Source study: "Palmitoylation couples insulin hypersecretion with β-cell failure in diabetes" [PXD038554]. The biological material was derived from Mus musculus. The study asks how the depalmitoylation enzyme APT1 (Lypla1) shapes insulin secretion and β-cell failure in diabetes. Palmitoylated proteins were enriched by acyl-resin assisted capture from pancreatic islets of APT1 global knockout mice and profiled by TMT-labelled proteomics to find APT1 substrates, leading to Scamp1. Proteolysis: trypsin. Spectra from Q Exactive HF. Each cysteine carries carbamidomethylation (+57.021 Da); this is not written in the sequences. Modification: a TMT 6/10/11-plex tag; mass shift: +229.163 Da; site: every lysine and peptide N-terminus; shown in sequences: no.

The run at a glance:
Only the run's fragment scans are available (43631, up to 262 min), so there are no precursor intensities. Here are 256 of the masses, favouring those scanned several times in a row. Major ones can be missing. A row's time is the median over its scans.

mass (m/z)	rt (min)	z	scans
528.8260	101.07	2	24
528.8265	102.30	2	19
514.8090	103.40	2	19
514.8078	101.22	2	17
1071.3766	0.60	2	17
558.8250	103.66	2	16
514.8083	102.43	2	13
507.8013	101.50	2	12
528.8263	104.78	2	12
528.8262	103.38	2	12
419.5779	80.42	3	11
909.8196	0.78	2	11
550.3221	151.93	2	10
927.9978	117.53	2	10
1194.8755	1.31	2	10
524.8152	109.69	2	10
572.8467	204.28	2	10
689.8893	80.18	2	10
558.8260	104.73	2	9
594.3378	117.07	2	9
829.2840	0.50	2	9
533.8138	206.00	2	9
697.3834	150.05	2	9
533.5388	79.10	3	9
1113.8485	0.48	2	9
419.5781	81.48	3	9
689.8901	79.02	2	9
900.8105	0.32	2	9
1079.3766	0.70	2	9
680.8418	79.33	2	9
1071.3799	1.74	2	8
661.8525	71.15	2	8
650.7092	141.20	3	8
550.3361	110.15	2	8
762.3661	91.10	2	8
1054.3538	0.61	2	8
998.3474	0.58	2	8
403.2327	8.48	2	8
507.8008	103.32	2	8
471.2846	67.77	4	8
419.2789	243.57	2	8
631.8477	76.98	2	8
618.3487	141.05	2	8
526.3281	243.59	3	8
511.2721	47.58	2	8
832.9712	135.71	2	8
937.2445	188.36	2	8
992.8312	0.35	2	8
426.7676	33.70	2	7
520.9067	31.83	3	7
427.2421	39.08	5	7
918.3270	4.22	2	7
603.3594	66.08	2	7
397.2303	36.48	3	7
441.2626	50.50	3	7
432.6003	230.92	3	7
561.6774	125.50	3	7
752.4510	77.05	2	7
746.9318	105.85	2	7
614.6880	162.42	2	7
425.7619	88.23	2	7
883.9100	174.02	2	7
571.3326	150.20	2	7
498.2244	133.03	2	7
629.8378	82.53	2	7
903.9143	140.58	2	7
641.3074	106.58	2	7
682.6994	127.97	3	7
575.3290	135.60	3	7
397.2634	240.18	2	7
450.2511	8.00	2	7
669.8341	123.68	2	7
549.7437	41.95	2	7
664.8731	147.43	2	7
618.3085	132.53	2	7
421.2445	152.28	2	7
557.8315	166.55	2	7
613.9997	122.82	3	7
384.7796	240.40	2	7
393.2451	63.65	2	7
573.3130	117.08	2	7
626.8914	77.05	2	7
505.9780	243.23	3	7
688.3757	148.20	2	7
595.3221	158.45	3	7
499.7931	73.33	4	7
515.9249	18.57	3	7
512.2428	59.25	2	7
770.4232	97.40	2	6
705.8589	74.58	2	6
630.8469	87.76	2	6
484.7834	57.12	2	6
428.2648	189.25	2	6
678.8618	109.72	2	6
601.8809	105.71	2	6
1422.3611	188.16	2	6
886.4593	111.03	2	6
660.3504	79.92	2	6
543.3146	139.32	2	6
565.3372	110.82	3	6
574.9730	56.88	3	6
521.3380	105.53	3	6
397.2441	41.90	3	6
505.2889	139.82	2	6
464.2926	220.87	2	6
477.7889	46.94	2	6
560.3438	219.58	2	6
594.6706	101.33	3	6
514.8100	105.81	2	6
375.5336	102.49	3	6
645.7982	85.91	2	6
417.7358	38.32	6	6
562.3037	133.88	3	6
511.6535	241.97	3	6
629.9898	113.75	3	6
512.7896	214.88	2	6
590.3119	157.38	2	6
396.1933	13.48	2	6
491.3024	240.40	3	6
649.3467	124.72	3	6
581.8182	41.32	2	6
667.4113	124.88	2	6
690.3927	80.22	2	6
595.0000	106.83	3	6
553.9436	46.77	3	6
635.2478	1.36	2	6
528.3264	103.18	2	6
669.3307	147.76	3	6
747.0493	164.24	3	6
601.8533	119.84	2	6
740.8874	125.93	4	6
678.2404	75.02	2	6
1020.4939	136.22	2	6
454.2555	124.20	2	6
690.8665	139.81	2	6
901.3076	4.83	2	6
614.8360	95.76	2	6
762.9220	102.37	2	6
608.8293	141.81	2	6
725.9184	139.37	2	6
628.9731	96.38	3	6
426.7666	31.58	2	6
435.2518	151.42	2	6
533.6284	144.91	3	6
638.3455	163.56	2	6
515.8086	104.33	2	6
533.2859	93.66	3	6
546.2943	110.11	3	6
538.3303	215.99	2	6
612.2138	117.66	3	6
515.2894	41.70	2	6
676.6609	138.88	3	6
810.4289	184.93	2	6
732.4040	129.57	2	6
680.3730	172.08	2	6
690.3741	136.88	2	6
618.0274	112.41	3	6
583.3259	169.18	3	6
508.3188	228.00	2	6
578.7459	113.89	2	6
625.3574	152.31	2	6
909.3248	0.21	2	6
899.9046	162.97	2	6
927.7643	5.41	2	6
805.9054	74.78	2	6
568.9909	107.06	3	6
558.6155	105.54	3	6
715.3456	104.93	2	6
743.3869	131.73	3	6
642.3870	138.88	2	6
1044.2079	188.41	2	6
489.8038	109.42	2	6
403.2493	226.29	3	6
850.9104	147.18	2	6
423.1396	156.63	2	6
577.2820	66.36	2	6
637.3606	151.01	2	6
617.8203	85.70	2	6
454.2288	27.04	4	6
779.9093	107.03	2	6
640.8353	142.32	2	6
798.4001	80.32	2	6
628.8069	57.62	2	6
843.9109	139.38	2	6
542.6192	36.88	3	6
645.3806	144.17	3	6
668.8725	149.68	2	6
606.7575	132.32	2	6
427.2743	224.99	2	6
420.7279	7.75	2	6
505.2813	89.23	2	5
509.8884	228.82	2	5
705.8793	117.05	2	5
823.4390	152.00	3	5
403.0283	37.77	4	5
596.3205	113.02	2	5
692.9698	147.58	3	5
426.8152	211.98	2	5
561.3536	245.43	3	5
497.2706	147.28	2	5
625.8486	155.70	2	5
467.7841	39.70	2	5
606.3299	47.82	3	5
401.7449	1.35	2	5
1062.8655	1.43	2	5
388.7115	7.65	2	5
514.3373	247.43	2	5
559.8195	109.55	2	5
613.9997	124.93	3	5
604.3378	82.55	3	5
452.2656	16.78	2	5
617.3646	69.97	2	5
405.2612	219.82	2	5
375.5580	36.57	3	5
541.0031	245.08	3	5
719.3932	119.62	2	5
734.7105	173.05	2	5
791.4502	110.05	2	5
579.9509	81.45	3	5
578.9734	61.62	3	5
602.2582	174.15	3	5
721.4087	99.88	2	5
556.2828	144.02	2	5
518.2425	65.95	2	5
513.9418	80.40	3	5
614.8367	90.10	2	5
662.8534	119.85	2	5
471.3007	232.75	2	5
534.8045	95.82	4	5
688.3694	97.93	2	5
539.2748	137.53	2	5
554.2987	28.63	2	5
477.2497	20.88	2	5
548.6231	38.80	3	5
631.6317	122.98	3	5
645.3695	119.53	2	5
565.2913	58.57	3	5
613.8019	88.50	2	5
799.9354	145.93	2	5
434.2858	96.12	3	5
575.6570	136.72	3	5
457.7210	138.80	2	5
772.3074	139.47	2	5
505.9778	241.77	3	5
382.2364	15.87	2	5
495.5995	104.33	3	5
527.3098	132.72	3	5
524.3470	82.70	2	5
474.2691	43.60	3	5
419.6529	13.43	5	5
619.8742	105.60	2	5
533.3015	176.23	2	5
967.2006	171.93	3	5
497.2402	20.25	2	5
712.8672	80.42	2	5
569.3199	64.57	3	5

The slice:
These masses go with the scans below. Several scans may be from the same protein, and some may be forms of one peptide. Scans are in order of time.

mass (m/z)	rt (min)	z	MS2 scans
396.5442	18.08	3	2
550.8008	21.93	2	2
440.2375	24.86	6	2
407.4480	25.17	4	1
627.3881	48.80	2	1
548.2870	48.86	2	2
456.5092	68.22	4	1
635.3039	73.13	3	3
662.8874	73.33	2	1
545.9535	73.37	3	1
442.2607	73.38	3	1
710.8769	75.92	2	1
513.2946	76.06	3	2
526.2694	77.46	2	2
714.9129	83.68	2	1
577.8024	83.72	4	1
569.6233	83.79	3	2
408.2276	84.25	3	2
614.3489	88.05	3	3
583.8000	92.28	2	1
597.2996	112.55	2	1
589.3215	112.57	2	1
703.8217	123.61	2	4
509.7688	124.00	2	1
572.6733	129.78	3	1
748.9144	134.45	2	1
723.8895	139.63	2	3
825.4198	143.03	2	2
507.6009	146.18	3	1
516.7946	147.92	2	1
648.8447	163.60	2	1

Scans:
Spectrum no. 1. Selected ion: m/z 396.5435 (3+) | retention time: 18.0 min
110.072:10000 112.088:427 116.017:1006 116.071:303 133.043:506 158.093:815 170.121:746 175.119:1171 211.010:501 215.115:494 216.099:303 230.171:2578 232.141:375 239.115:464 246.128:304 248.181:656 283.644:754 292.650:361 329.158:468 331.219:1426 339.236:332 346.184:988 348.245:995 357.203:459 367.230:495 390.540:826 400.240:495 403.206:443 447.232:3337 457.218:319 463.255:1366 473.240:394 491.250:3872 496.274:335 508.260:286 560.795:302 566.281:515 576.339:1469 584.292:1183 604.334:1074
Plausible peptides: {"TCIHTNGR": "99%"}
Peak labels: H immonium 110.072; R-NH3 immonium 112.088; C(cam) immonium 133.043; y1-NH3 158.093; y1 175.119; y2-NH3 215.115; internal TN 216.099; intact tag 230.171; y2 232.141; internal HT 239.115; y5-H2O++ 283.644; y5++ 292.650; y3-NH3 329.158; b1 331.219; y3 346.184; precursor-H2O+++ 390.540; y4 447.232; a2 463.255; b2-H2O 473.240; b2 491.250; y5-H2O 566.281; a3 576.339; y5 584.292; b3 604.334

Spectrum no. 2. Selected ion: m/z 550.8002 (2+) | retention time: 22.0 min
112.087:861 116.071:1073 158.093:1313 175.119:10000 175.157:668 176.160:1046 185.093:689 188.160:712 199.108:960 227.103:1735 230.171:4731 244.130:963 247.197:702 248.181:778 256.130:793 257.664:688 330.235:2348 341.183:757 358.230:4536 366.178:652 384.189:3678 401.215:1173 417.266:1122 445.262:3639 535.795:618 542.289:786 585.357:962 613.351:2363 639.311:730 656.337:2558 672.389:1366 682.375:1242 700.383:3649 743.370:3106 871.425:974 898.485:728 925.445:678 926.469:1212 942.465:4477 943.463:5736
Plausible peptides: {"QSPASPER": "99%"}
Peak labels: R-NH3 immonium 112.087; y1-NH3 158.093; y1 175.119; internal SP 185.093; internal PE-CO 199.108; internal PE 227.103; intact tag 230.171; internal SPA 256.130; a1 330.235; b1 358.230; y3-NH3 384.189; y3 401.215; a2 417.266; b2 445.262; precursor-NH3++ 542.289; a4 585.357; b4 613.351; y6-NH3 639.311; y6 656.337; a5 672.389; b5-H2O 682.375; b5 700.383; y7 743.370

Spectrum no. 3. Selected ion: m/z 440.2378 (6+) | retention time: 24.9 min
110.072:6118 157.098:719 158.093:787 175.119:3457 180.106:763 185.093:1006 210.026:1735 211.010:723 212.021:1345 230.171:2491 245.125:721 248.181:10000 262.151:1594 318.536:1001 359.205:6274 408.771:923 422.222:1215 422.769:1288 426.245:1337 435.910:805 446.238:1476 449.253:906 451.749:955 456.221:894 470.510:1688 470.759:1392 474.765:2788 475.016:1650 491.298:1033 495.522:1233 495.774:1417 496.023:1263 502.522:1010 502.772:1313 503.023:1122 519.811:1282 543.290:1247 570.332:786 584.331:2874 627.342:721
Plausible peptides: unidentified

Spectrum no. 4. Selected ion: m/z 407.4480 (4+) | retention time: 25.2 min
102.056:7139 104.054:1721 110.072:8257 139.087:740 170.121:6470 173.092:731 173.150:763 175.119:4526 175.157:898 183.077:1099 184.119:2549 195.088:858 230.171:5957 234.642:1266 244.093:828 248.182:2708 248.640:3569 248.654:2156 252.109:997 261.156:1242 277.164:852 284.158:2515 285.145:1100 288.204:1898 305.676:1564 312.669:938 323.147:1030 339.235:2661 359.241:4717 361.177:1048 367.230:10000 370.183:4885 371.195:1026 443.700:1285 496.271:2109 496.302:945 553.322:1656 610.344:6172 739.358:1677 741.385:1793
Plausible peptides: {"HEAGDM(+15.99)MGGHAIR": "99%"}
Peak labels: E immonium 102.056; M immonium 104.054; H immonium 110.072; y1 175.119; b1++ 184.119; internal GH 195.088; intact tag 230.171; internal AGD 244.093; b2++ 248.640; y4++ 248.654; internal GGH 252.109; y5++ 277.164; b3++ 284.158; y2 288.204; y6++ 305.676; b4++ 312.669; internal GGHA 323.147; a1 339.235; y3 359.241; b5-H2O++ 361.177; b1 367.230; b5++ 370.183; y7++ 371.195; b6++ 443.700; b2 496.271; y4 496.302; y5 553.322; y6 610.344; b5 739.358; y7 741.385

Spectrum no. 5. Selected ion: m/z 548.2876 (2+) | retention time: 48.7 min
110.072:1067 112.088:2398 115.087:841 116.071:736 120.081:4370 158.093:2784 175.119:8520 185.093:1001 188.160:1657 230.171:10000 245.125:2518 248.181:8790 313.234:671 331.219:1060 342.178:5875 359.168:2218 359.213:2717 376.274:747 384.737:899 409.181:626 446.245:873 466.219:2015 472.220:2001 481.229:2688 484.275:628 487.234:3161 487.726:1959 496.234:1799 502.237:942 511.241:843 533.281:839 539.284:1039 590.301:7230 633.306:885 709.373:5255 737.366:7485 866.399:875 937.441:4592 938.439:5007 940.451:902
Plausible peptides: {"ESSGFPSR": "98%"}
Peak labels: R-NH3 immonium 112.088; F immonium 120.081; y1-NH3 158.093; y1 175.119; internal PS 185.093; intact tag 230.171; y2-NH3 245.125; a1 331.219; y3-NH3 342.178; b1 359.213; b2 446.245; b3 533.281; precursor-H2O++ 539.284; b4 590.301; y6-NH3 633.306; a5 709.373; b5 737.366

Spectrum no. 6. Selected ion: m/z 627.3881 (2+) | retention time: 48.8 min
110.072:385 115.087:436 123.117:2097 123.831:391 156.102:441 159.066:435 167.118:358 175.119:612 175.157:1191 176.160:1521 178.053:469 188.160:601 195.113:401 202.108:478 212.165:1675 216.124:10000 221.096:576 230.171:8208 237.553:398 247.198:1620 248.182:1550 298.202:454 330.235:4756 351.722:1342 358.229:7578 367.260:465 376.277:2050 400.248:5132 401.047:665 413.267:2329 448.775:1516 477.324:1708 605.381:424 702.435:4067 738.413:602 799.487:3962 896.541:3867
Plausible peptides: {"QPPPQTK": "99%"}
Peak labels: internal PP-CO 167.118; internal PP 195.113; intact tag 230.171; a1 330.235; y4++ 351.722; b1 358.229; y1 376.277; y5++ 400.248; y6++ 448.775; y2 477.324; y3 605.381; y4 702.435; y5 799.487; y6 896.541

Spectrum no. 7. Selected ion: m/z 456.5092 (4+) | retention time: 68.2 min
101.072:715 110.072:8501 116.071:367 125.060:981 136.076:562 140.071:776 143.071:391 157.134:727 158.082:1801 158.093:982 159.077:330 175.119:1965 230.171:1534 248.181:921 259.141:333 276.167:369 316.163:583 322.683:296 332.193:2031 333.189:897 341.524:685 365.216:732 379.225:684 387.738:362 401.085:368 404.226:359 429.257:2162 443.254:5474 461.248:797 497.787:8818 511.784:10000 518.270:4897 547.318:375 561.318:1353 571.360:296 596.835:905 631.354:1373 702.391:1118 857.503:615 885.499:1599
Plausible peptides: {"ERELQHVALGGAGTR": "99%"}
Peak labels: Q immonium 101.072; H immonium 110.072; y1-NH3 158.093; internal GT 159.077; y1 175.119; intact tag 230.171; y2-NH3 259.141; y2 276.167; y3-NH3 316.163; b3++ 322.683; y3 333.189; b6+++ 341.524; b4++ 379.225; y4 404.226; b5++ 443.254; y5 461.248; b6++ 511.784; y6 518.270; b7++ 561.318; b8++ 596.835; y7 631.354; y8 702.391; a5 857.503; b5 885.499

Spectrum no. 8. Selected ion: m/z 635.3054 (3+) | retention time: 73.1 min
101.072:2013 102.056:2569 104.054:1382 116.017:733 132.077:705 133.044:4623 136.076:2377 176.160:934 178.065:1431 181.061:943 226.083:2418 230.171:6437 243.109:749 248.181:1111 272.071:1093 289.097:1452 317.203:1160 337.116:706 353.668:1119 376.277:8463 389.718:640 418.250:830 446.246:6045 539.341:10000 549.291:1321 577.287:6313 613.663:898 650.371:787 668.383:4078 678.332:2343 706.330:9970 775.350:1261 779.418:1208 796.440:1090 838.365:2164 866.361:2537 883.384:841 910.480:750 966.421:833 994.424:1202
Plausible peptides: {"SEMECQNQEYK": "99%"}
Peak labels: Q immonium 101.072; E immonium 102.056; M immonium 104.054; C(cam) immonium 133.044; Y immonium 136.076; intact tag 230.171; internal QN 243.109; internal CQ 289.097; b1 317.203; y1 376.277; y4-H2O++ 389.718; a2 418.250; b2 446.246; y2 539.341; a3 549.291; b3 577.287; y3-H2O 650.371; y3 668.383; a4 678.332; b4 706.330; y4-NH3 779.418; y4 796.440; a5 838.365; b5 866.361; y5 910.480; a6 966.421; b6 994.424

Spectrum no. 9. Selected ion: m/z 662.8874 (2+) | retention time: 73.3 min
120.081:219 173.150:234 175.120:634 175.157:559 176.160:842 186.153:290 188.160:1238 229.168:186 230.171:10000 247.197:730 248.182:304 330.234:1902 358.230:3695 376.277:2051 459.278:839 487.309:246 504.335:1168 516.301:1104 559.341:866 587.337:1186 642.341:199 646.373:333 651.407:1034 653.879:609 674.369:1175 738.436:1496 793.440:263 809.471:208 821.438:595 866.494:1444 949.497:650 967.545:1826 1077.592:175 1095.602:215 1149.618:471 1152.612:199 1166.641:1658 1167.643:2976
Plausible peptides: {"QTGASFQK": "99%"}
Peak labels: F immonium 120.081; intact tag 230.171; a1 330.234; b1 358.230; y1 376.277; b2 459.278; y2-NH3 487.309; y2 504.335; b3 516.301; a4 559.341; b4 587.337; a5 646.373; y3 651.407; precursor-H2O++ 653.879; b5 674.369; y4 738.436; a6 793.440; y5 809.471; b6 821.438; y6 866.494; b7 949.497; y7 967.545

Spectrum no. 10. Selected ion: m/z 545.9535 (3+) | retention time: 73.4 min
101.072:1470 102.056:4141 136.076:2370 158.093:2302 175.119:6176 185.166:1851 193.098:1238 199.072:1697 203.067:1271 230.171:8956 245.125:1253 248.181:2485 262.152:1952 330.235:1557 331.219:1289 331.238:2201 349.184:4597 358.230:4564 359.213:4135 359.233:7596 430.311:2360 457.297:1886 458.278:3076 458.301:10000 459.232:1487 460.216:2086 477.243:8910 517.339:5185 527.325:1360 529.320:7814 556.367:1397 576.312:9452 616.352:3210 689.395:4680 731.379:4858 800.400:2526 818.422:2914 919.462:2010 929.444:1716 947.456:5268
Plausible peptides: {"EVASN(+0.98)SELVQSSR": "99%"}
Peak labels: Q immonium 101.072; E immonium 102.056; y1-NH3 158.093; y1 175.119; internal SN(+0.98) 203.067; intact tag 230.171; y2-NH3 245.125; y2 262.152; a1 331.219; y3 349.184; b1 359.213; b2 458.278; y4-H2O 459.232; y4-NH3 460.216; y4 477.243; b3 529.320; y5 576.312; b4 616.352; y6 689.395; b5 731.379; b6-H2O 800.400; precursor++ 818.422; a7 919.462; b7-H2O 929.444; b7 947.456

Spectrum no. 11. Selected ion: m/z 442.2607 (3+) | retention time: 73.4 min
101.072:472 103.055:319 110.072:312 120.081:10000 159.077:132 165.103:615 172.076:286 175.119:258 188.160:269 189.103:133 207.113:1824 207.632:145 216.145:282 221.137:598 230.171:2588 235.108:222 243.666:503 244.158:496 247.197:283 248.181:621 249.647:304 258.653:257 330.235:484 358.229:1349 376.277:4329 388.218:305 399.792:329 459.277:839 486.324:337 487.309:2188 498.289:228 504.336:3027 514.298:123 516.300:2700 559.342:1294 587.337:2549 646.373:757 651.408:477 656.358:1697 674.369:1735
Same neutral mass as scan 9, at another charge and at about the same time. Shared peaks include scan 9's b1, b2, b3, b4, b5, y1, y2 and y3.
Plausible peptides: {"QTGASFQK": "99%"}
Peak labels: Q immonium 101.072; F immonium 120.081; internal TG 159.077; internal SF-CO 207.113; intact tag 230.171; internal SF 235.108; y2-NH3++ 244.158; a1 330.235; b1 358.229; y1 376.277; b2 459.277; y2-H2O 486.324; y2-NH3 487.309; b3-H2O 498.289; y2 504.336; b3 516.300; a4 559.342; b4 587.337; a5 646.373; y3 651.408; b5-H2O 656.358; b5 674.369

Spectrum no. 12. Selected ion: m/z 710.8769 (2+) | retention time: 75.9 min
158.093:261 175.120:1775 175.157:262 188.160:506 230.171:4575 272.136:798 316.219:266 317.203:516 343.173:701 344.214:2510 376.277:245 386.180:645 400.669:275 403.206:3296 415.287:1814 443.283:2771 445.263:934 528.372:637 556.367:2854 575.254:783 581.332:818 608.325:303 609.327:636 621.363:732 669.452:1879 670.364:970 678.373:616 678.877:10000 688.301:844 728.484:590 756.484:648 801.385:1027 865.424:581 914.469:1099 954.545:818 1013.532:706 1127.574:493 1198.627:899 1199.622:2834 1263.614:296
Plausible peptides: {"NVILSM(+15.99)DNNR": "99%"}
Peak labels: y1-NH3 158.093; y1 175.120; intact tag 230.171; y2-NH3 272.136; a1 316.219; b1 344.214; y3-NH3 386.180; y3 403.206; a2 415.287; b2 443.283; a3 528.372; b3 556.367; b4 669.452; precursor-CH4SO++ 678.877; y6-CH4SO 688.301; a5 728.484; b5 756.484; y7-CH4SO 801.385; y8-CH4SO 914.469; b7-CH4SO 954.545

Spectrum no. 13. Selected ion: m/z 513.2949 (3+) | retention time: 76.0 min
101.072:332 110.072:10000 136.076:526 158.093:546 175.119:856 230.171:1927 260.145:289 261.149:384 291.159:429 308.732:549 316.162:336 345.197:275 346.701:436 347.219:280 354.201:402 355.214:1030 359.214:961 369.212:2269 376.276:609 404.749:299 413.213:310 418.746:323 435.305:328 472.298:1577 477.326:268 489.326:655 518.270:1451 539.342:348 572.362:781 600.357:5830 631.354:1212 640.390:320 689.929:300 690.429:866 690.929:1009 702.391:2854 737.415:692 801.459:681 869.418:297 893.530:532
Compared with scan 7, this peptide measures about 285.14 Da lighter. The peaks in common include scan 7's y1, y6, y7 and y8. Moved by the same mass, divided by the ion's charge: scan 7's b5 to 600.357 (b3 here), b6++ to 369.212 (b4++ here), b7++ to 418.746 (b5++ here).
Plausible peptides: {"ELQHVALGGAGTR": "99%"}
Peak labels: Q immonium 101.072; H immonium 110.072; y1-NH3 158.093; y1 175.119; intact tag 230.171; y3-NH3 316.162; b1 359.214; b4++ 369.212; b5++ 418.746; b2 472.298; y6 518.270; a3 572.362; b3 600.357; y7 631.354; y8 702.391; b4 737.415; y9 801.459

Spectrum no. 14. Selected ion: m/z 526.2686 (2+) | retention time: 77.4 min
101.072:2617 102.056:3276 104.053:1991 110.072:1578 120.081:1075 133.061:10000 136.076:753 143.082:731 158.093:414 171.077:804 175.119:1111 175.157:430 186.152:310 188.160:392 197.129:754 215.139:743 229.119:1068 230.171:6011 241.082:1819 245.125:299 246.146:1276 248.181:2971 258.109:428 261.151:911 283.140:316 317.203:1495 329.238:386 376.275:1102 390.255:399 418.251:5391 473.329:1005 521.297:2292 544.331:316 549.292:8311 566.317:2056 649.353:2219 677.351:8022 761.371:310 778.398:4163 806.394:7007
Plausible peptides: {"STMQELN": "98%"}
Peak labels: Q immonium 101.072; E immonium 102.056; M immonium 104.053; y1 133.061; y2-NH3 229.119; intact tag 230.171; y2 246.146; internal QE 258.109; b1 317.203; a2 390.255; b2 418.251; a3 521.297; b3 549.292; a4 649.353; b4 677.351; a5 778.398; b5 806.394

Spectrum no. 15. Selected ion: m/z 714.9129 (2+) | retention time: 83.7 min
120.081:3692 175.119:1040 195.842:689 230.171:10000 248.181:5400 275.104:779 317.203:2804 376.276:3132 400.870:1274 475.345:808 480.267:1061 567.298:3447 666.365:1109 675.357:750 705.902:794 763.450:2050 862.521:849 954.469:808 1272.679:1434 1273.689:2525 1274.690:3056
Plausible peptides: {"SYSVSNSVK": "99%"}
Peak labels: intact tag 230.171; b1 317.203; y1 376.276; y2 475.345; b2 480.267; b3 567.298; b4 666.365; precursor-H2O++ 705.902; y5 763.450; y6 862.521; b7 954.469

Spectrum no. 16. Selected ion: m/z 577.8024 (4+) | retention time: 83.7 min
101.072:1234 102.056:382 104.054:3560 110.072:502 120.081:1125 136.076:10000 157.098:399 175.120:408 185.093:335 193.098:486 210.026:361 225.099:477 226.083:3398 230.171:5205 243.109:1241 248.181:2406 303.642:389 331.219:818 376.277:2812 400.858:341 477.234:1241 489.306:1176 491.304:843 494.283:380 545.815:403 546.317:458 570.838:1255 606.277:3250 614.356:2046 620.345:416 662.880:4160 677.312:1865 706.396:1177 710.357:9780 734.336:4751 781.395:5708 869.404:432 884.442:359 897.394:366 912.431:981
Plausible peptides: {"SCEAGYSPSYKEDK": "99%"}
Peak labels: E immonium 102.056; Y immonium 136.076; internal SP-CO 157.098; internal SP 185.093; intact tag 230.171; y1 376.277; b2 477.234; y4++ 489.306; y2 491.304; y5++ 570.838; b3 606.277; y6++ 614.356; y3 620.345; y7++ 662.880; b4 677.312; y8++ 706.396; b5 734.336; a6 869.404; b6 897.394

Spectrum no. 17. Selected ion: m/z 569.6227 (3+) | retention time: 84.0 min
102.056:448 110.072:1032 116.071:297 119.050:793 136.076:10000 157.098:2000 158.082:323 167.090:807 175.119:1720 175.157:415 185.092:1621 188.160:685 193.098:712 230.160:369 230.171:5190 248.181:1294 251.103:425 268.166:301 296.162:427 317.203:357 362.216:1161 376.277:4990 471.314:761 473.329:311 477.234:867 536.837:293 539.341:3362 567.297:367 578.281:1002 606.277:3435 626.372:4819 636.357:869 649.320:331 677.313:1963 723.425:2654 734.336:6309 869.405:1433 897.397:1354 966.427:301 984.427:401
Against scan 16, the neutral mass is about 601.33 Da lighter. The peaks in common include scan 16's b2, b3, b4, b5, b6 and y1. Shifted by that mass, divided by the ion's charge: scan 16's y7++ to 362.216 (y4++ here).
Plausible peptides: {"SCEAGYSPSYK": "99%"}
Peak labels: E immonium 102.056; Y immonium 136.076; internal SP-CO 157.098; internal SP 185.092; intact tag 230.171; internal YS 251.103; b1 317.203; y4++ 362.216; y1 376.277; b2 477.234; y2 539.341; a3 578.281; b3 606.277; y3 626.372; a4 649.320; b4 677.313; y4 723.425; b5 734.336; a6 869.405; b6 897.397; b7-H2O 966.427; b7 984.427

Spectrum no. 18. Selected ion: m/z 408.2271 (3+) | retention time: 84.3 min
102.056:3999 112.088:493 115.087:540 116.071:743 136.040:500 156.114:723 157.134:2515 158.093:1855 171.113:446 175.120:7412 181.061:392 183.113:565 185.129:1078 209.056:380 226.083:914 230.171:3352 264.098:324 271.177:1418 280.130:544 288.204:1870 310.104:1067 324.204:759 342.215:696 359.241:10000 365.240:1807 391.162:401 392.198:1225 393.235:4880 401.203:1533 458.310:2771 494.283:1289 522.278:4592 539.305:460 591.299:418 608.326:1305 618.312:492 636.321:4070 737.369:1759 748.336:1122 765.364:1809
Plausible peptides: {"YENEVALR": "99%"}
Peak labels: E immonium 102.056; R-NH3 immonium 112.088; internal AL-CO 157.134; y1-NH3 158.093; internal VA 171.113; y1 175.120; internal AL 185.129; intact tag 230.171; y2-NH3 271.177; y2 288.204; y3-NH3 342.215; y3 359.241; a1 365.240; b1 393.235; y4 458.310; a2 494.283; b2 522.278; a3 608.326; b3-H2O 618.312; b3 636.321; a4 737.369; b4-NH3 748.336; b4 765.364

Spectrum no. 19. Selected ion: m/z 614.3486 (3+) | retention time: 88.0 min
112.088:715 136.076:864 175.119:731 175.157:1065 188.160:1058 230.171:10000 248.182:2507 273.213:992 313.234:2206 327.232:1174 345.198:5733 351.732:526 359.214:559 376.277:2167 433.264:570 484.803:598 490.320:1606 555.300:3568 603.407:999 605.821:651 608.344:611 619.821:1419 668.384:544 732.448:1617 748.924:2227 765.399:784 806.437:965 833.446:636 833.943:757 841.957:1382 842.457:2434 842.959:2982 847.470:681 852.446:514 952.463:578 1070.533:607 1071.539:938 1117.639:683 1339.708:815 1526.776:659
Plausible peptides: {"N(+0.98)KYEDEINK": "99%"}
Peak labels: Y immonium 136.076; intact tag 230.171; b1 345.198; b2++ 351.732; y1 376.277; b3++ 433.264; y2 490.320; b5++ 555.300; y3 603.407; precursor-H2O+++ 608.344; b6++ 619.821; y4 732.448; y8++ 748.924; internal KYED 765.399; y5 847.470

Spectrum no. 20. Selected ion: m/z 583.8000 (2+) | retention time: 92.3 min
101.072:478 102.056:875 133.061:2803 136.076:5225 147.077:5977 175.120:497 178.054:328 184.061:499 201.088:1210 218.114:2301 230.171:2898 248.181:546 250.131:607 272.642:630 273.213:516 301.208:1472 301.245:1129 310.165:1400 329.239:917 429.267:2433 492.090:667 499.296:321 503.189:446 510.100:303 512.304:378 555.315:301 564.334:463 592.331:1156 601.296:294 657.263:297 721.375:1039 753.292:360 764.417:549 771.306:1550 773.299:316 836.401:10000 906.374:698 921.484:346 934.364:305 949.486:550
Plausible peptides: {"AQYEDIAQ": "99%"}
Peak labels: Q immonium 101.072; E immonium 102.056; Y immonium 136.076; y1 147.077; y2-NH3 201.088; y2 218.114; intact tag 230.171; a1 273.213; b1 301.208; b2 429.267; a3 564.334; b3 592.331; b4 721.375; b5 836.401; a6 921.484; b6 949.486

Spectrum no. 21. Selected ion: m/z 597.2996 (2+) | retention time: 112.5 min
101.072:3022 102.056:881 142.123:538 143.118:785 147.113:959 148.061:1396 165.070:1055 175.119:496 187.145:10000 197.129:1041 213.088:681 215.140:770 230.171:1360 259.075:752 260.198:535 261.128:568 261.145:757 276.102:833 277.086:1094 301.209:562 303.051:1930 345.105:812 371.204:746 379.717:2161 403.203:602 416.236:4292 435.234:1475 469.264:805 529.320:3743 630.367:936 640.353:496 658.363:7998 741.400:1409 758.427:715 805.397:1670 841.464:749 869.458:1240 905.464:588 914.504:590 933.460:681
Plausible peptides: {"ADLEM(+15.99)QIE": "99%"}
Peak labels: Q immonium 101.072; E immonium 102.056; y1 148.061; intact tag 230.171; y2 261.145; b1 301.209; b2 416.236; b3 529.320; a4 630.367; b4-H2O 640.353; b4 658.363; b5-CH4SO 741.400; b5 805.397; b6-CH4SO 869.458; a6 905.464; b6 933.460

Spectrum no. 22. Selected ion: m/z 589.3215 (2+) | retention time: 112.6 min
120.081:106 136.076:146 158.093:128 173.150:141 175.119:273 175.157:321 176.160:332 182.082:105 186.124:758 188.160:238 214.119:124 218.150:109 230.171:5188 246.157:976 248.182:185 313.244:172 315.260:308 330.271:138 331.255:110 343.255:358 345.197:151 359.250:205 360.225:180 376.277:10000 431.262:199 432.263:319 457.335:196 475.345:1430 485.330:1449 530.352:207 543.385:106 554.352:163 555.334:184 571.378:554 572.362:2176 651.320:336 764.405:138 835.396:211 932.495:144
Plausible peptides: {"LPETFDAR": "35%"}
Peak labels: F immonium 120.081; y1-NH3 158.093; y1 175.119; intact tag 230.171; y2 246.157; a1 315.260; b1 343.255; y7 835.396; b6 932.495

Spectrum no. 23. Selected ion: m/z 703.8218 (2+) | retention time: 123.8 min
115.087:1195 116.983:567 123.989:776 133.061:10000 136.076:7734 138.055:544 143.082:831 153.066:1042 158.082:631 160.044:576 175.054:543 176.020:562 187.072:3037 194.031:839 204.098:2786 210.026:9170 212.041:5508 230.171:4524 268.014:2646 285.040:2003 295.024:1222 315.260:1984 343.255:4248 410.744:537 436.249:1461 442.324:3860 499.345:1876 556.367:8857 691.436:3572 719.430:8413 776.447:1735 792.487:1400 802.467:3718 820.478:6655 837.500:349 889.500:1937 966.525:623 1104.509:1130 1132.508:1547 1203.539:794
Plausible peptides: no reliable match

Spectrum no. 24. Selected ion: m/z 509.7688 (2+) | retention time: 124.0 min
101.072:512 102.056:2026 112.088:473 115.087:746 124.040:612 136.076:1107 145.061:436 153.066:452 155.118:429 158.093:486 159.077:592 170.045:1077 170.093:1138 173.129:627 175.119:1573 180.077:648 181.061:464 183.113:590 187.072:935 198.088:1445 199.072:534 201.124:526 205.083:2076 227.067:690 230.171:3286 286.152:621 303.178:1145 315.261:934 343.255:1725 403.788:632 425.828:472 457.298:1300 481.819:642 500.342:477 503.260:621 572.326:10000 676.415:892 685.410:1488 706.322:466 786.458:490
Plausible peptides: {"LNDLEDA": "95%"}
Peak labels: E immonium 102.056; y2-H2O 187.072; y2 205.083; intact tag 230.171; a1 315.261; b1 343.255; b2 457.298; b3 572.326; b4 685.410

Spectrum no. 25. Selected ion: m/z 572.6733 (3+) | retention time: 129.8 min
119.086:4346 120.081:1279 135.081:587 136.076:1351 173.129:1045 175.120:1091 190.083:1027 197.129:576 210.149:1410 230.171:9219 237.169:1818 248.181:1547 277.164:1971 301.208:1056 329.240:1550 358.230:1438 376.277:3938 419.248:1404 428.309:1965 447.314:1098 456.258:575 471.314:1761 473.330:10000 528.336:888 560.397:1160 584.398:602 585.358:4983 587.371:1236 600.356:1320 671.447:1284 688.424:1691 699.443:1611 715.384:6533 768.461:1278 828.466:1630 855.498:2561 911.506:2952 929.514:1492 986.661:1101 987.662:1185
Plausible peptides: {"VVGDDLTVTNPK": "99%"}
Peak labels: intact tag 230.171; y2++ 237.169; b1 329.240; y1 376.277; b2 428.309; y2 473.330; y3 587.371; b4 600.356; y4 688.424; b5 715.384; b6 828.466; b7-H2O 911.506; b7 929.514

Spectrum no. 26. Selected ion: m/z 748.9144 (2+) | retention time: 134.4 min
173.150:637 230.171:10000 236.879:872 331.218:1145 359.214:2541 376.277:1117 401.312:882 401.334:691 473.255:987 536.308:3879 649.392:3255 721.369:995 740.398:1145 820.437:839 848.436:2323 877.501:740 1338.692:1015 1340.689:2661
Plausible peptides: {"ENFEVLCK": "95%"}
Peak labels: intact tag 230.171; a1 331.218; b1 359.214; y1 376.277; b2 473.255; y2 536.308; y3 649.392; precursor-NH3++ 740.398; a5 820.437; b5 848.436; y5 877.501

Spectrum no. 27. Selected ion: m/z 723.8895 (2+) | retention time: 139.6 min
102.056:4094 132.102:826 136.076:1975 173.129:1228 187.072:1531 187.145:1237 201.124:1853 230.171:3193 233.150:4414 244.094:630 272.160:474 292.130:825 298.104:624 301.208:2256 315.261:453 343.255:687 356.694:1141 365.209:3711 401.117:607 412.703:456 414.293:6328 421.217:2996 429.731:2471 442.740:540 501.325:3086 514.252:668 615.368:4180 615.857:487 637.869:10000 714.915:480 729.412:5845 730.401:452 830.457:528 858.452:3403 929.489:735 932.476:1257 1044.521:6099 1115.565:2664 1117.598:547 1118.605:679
Plausible peptides: {"AISNNEADAVTL": "99%"}
Peak labels: E immonium 102.056; y1 132.102; internal IS-CO 173.129; internal AD 187.072; internal IS 201.124; intact tag 230.171; y2 233.150; internal NE 244.094; internal AVT 272.160; b1 301.208; b2 414.293; b3 501.325; b4 615.368; b5 729.412; a6 830.457; b6 858.452; b7 929.489; b8 1044.521; b9 1115.565

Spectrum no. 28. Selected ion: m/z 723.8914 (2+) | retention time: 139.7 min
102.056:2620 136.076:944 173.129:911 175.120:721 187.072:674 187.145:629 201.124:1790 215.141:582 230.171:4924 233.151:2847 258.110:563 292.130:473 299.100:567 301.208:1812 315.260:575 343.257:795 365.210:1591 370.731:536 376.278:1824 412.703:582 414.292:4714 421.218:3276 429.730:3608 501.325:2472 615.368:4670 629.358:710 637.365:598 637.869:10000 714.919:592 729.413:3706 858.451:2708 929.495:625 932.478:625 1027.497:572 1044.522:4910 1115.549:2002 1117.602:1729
The same precursor as scan 27 and at about the same time. The peaks in common include scan 27's b3, b4, b5, b6, b7, b8, b9 and y2.
Plausible peptides: {"AISNNEADAVTL": "99%"}
Peak labels: E immonium 102.056; internal IS-CO 173.129; internal AD 187.072; internal IS 201.124; y2-H2O 215.141; intact tag 230.171; y2 233.151; internal ADA 258.110; b1 301.208; b2 414.292; b3 501.325; b4 615.368; b5 729.413; b6 858.451; b7 929.495; b8-NH3 1027.497; b8 1044.522; b9 1115.549

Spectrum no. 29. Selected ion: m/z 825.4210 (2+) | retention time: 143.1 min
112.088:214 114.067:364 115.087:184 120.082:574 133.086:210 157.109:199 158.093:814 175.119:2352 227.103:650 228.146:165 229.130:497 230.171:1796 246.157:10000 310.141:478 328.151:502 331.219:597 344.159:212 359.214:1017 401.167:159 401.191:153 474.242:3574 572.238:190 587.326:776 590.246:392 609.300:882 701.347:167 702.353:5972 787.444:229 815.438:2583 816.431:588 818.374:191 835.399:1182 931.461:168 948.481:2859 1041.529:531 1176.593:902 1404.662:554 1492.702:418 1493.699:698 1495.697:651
Plausible peptides: {"EDIDLPETFDAR": "99%"}
Peak labels: R-NH3 immonium 112.088; F immonium 120.082; y1-H2O 157.109; y1-NH3 158.093; y1 175.119; internal PE 227.103; y2-H2O 228.146; y2-NH3 229.130; intact tag 230.171; y2 246.157; internal PET-H2O 310.141; internal PET 328.151; a1 331.219; y3-NH3 344.159; b1 359.214; b2 474.242; b3 587.326; internal PETFD 590.246; y5 609.300; b4 702.353; a5 787.444; b5 815.438; y7-NH3 818.374; y7 835.399; y8-NH3 931.461; y8 948.481; b7 1041.529; y10 1176.593

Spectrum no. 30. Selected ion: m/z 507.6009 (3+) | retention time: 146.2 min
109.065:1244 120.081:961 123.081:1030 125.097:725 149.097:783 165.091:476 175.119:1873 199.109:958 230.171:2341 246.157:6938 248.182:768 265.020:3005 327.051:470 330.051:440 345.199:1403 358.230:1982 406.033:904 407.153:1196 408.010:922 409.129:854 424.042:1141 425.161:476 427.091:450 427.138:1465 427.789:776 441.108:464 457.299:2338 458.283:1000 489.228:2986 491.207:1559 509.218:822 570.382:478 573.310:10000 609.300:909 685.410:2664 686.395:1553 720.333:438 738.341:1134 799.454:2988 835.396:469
Compared with scan 29, this peptide measures about 129.05 Da lighter. Shared peaks include scan 29's y1, y2, y5 and y7. Moved by the same mass: scan 29's b2 to 345.199 (b1 here), b3 to 458.283 (b2 here), b4 to 573.310 (b3 here), b5 to 686.395 (b4 here).
Plausible peptides: {"DIDLPETFDAR": "99%"}
Peak labels: F immonium 120.081; y1 175.119; intact tag 230.171; y2 246.157; b1 345.199; b2 458.283; b3 573.310; y5 609.300; b4 686.395; y6-H2O 720.333; y6 738.341; y7 835.396

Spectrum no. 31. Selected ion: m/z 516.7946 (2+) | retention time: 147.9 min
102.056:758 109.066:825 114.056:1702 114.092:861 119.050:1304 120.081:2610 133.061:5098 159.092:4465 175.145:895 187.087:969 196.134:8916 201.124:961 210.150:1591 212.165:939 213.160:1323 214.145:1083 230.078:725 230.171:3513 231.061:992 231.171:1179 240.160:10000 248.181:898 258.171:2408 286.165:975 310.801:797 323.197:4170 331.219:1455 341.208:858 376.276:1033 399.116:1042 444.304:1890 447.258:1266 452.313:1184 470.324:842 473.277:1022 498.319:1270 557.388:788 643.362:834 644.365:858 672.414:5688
Plausible peptides: {"TLLDIDN": "95%"}
Peak labels: y1 133.061; y2-H2O 230.078; intact tag 230.171; y2-NH3 231.061; b1 331.219; b2 444.304; b3 557.388; b4 672.414

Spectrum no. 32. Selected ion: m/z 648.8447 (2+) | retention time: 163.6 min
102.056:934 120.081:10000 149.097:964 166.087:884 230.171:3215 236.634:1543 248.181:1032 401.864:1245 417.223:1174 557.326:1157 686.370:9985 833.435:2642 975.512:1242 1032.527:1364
Plausible peptides: {"AQQEFAAGVF": "99%"}
Peak labels: E immonium 102.056; F immonium 120.081; y1 166.087; intact tag 230.171; b3 557.326; b4 686.370; b5 833.435; b7 975.512; b8 1032.527

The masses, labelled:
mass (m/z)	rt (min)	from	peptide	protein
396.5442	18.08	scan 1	TCIHTNGR	Ctsb
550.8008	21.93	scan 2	QSPASPER	Krt13 (or a close relative), a contaminant
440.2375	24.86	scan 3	unknown	-
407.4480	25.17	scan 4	HEAGDM(+15.99)MGGHAIR	Ctsb
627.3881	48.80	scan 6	QPPPQTK	Aloxe3
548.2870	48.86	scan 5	ESSGFPSR	Aloxe3
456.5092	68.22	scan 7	ERELQHVALGGAGTR	Scamp3
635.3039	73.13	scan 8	SEMECQNQEYK	Krt13 (or a close relative), a contaminant
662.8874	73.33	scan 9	QTGASFQK	Scamp3
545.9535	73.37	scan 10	EVASN(+0.98)SELVQSSR	-
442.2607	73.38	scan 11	QTGASFQK	Scamp3
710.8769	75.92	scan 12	NVILSM(+15.99)DNNR	-
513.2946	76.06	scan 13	ELQHVALGGAGTR	Scamp3
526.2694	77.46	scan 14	STMQELN	-
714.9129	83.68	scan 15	SYSVSNSVK	Ctsb
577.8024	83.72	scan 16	SCEAGYSPSYKEDK	Ctsb
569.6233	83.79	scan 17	SCEAGYSPSYK	Ctsb
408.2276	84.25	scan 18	YENEVALR	-
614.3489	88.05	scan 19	N(+0.98)KYEDEINK	-
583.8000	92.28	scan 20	AQYEDIAQ	-
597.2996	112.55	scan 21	ADLEM(+15.99)QIE	-
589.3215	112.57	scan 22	LPETFDAR (only a guess)	Ctsb, if the peptide is right
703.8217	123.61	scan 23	unknown	-
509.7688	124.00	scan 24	LNDLEDA	-
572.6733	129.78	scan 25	VVGDDLTVTNPK	Eno1
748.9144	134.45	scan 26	ENFEVLCK	TF of Bos taurus, a contaminant
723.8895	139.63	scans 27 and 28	AISNNEADAVTL	TF of Bos taurus, a contaminant
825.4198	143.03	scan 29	EDIDLPETFDAR	Ctsb
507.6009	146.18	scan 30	DIDLPETFDAR	Ctsb
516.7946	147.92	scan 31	TLLDIDN	-
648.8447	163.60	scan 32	AQQEFAAGVF	Scamp3

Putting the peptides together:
- Scans 1, 4, 15, 16, 17, 29 and 30: 7 peptides of Cathepsin B (Ctsb, P10605). These scans cover residues 76-87, 121-128, 210-223, 229-237 and 269-281 of its 339 residues. Scan 22 may belong here too.
- Scans 2 and 8: 2 peptides of Keratin, type I cytoskeletal 13 (Krt13, P08730), a common contaminant. These scans cover residues 135-142 and 371-381 of its 437 residues.
- Scans 5 and 6: 2 peptides of Hydroperoxide isomerase ALOXE3 (Aloxe3, Q9WV07). These scans cover residues 559-566 and 611-617 of its 711 residues.
- Scans 7, 9, 11, 13 and 32: 4 peptides of Secretory carrier-associated membrane protein 3 (Scamp3, O35609). These scans cover residues 119-133 and 308-325 of its 349 residues.
- Scans 26, 27 and 28: 2 peptides of Serotransferrin (TF, Q29443, Bos taurus), a common contaminant. These scans cover residues 69-80 and 583-590 of its 704 residues.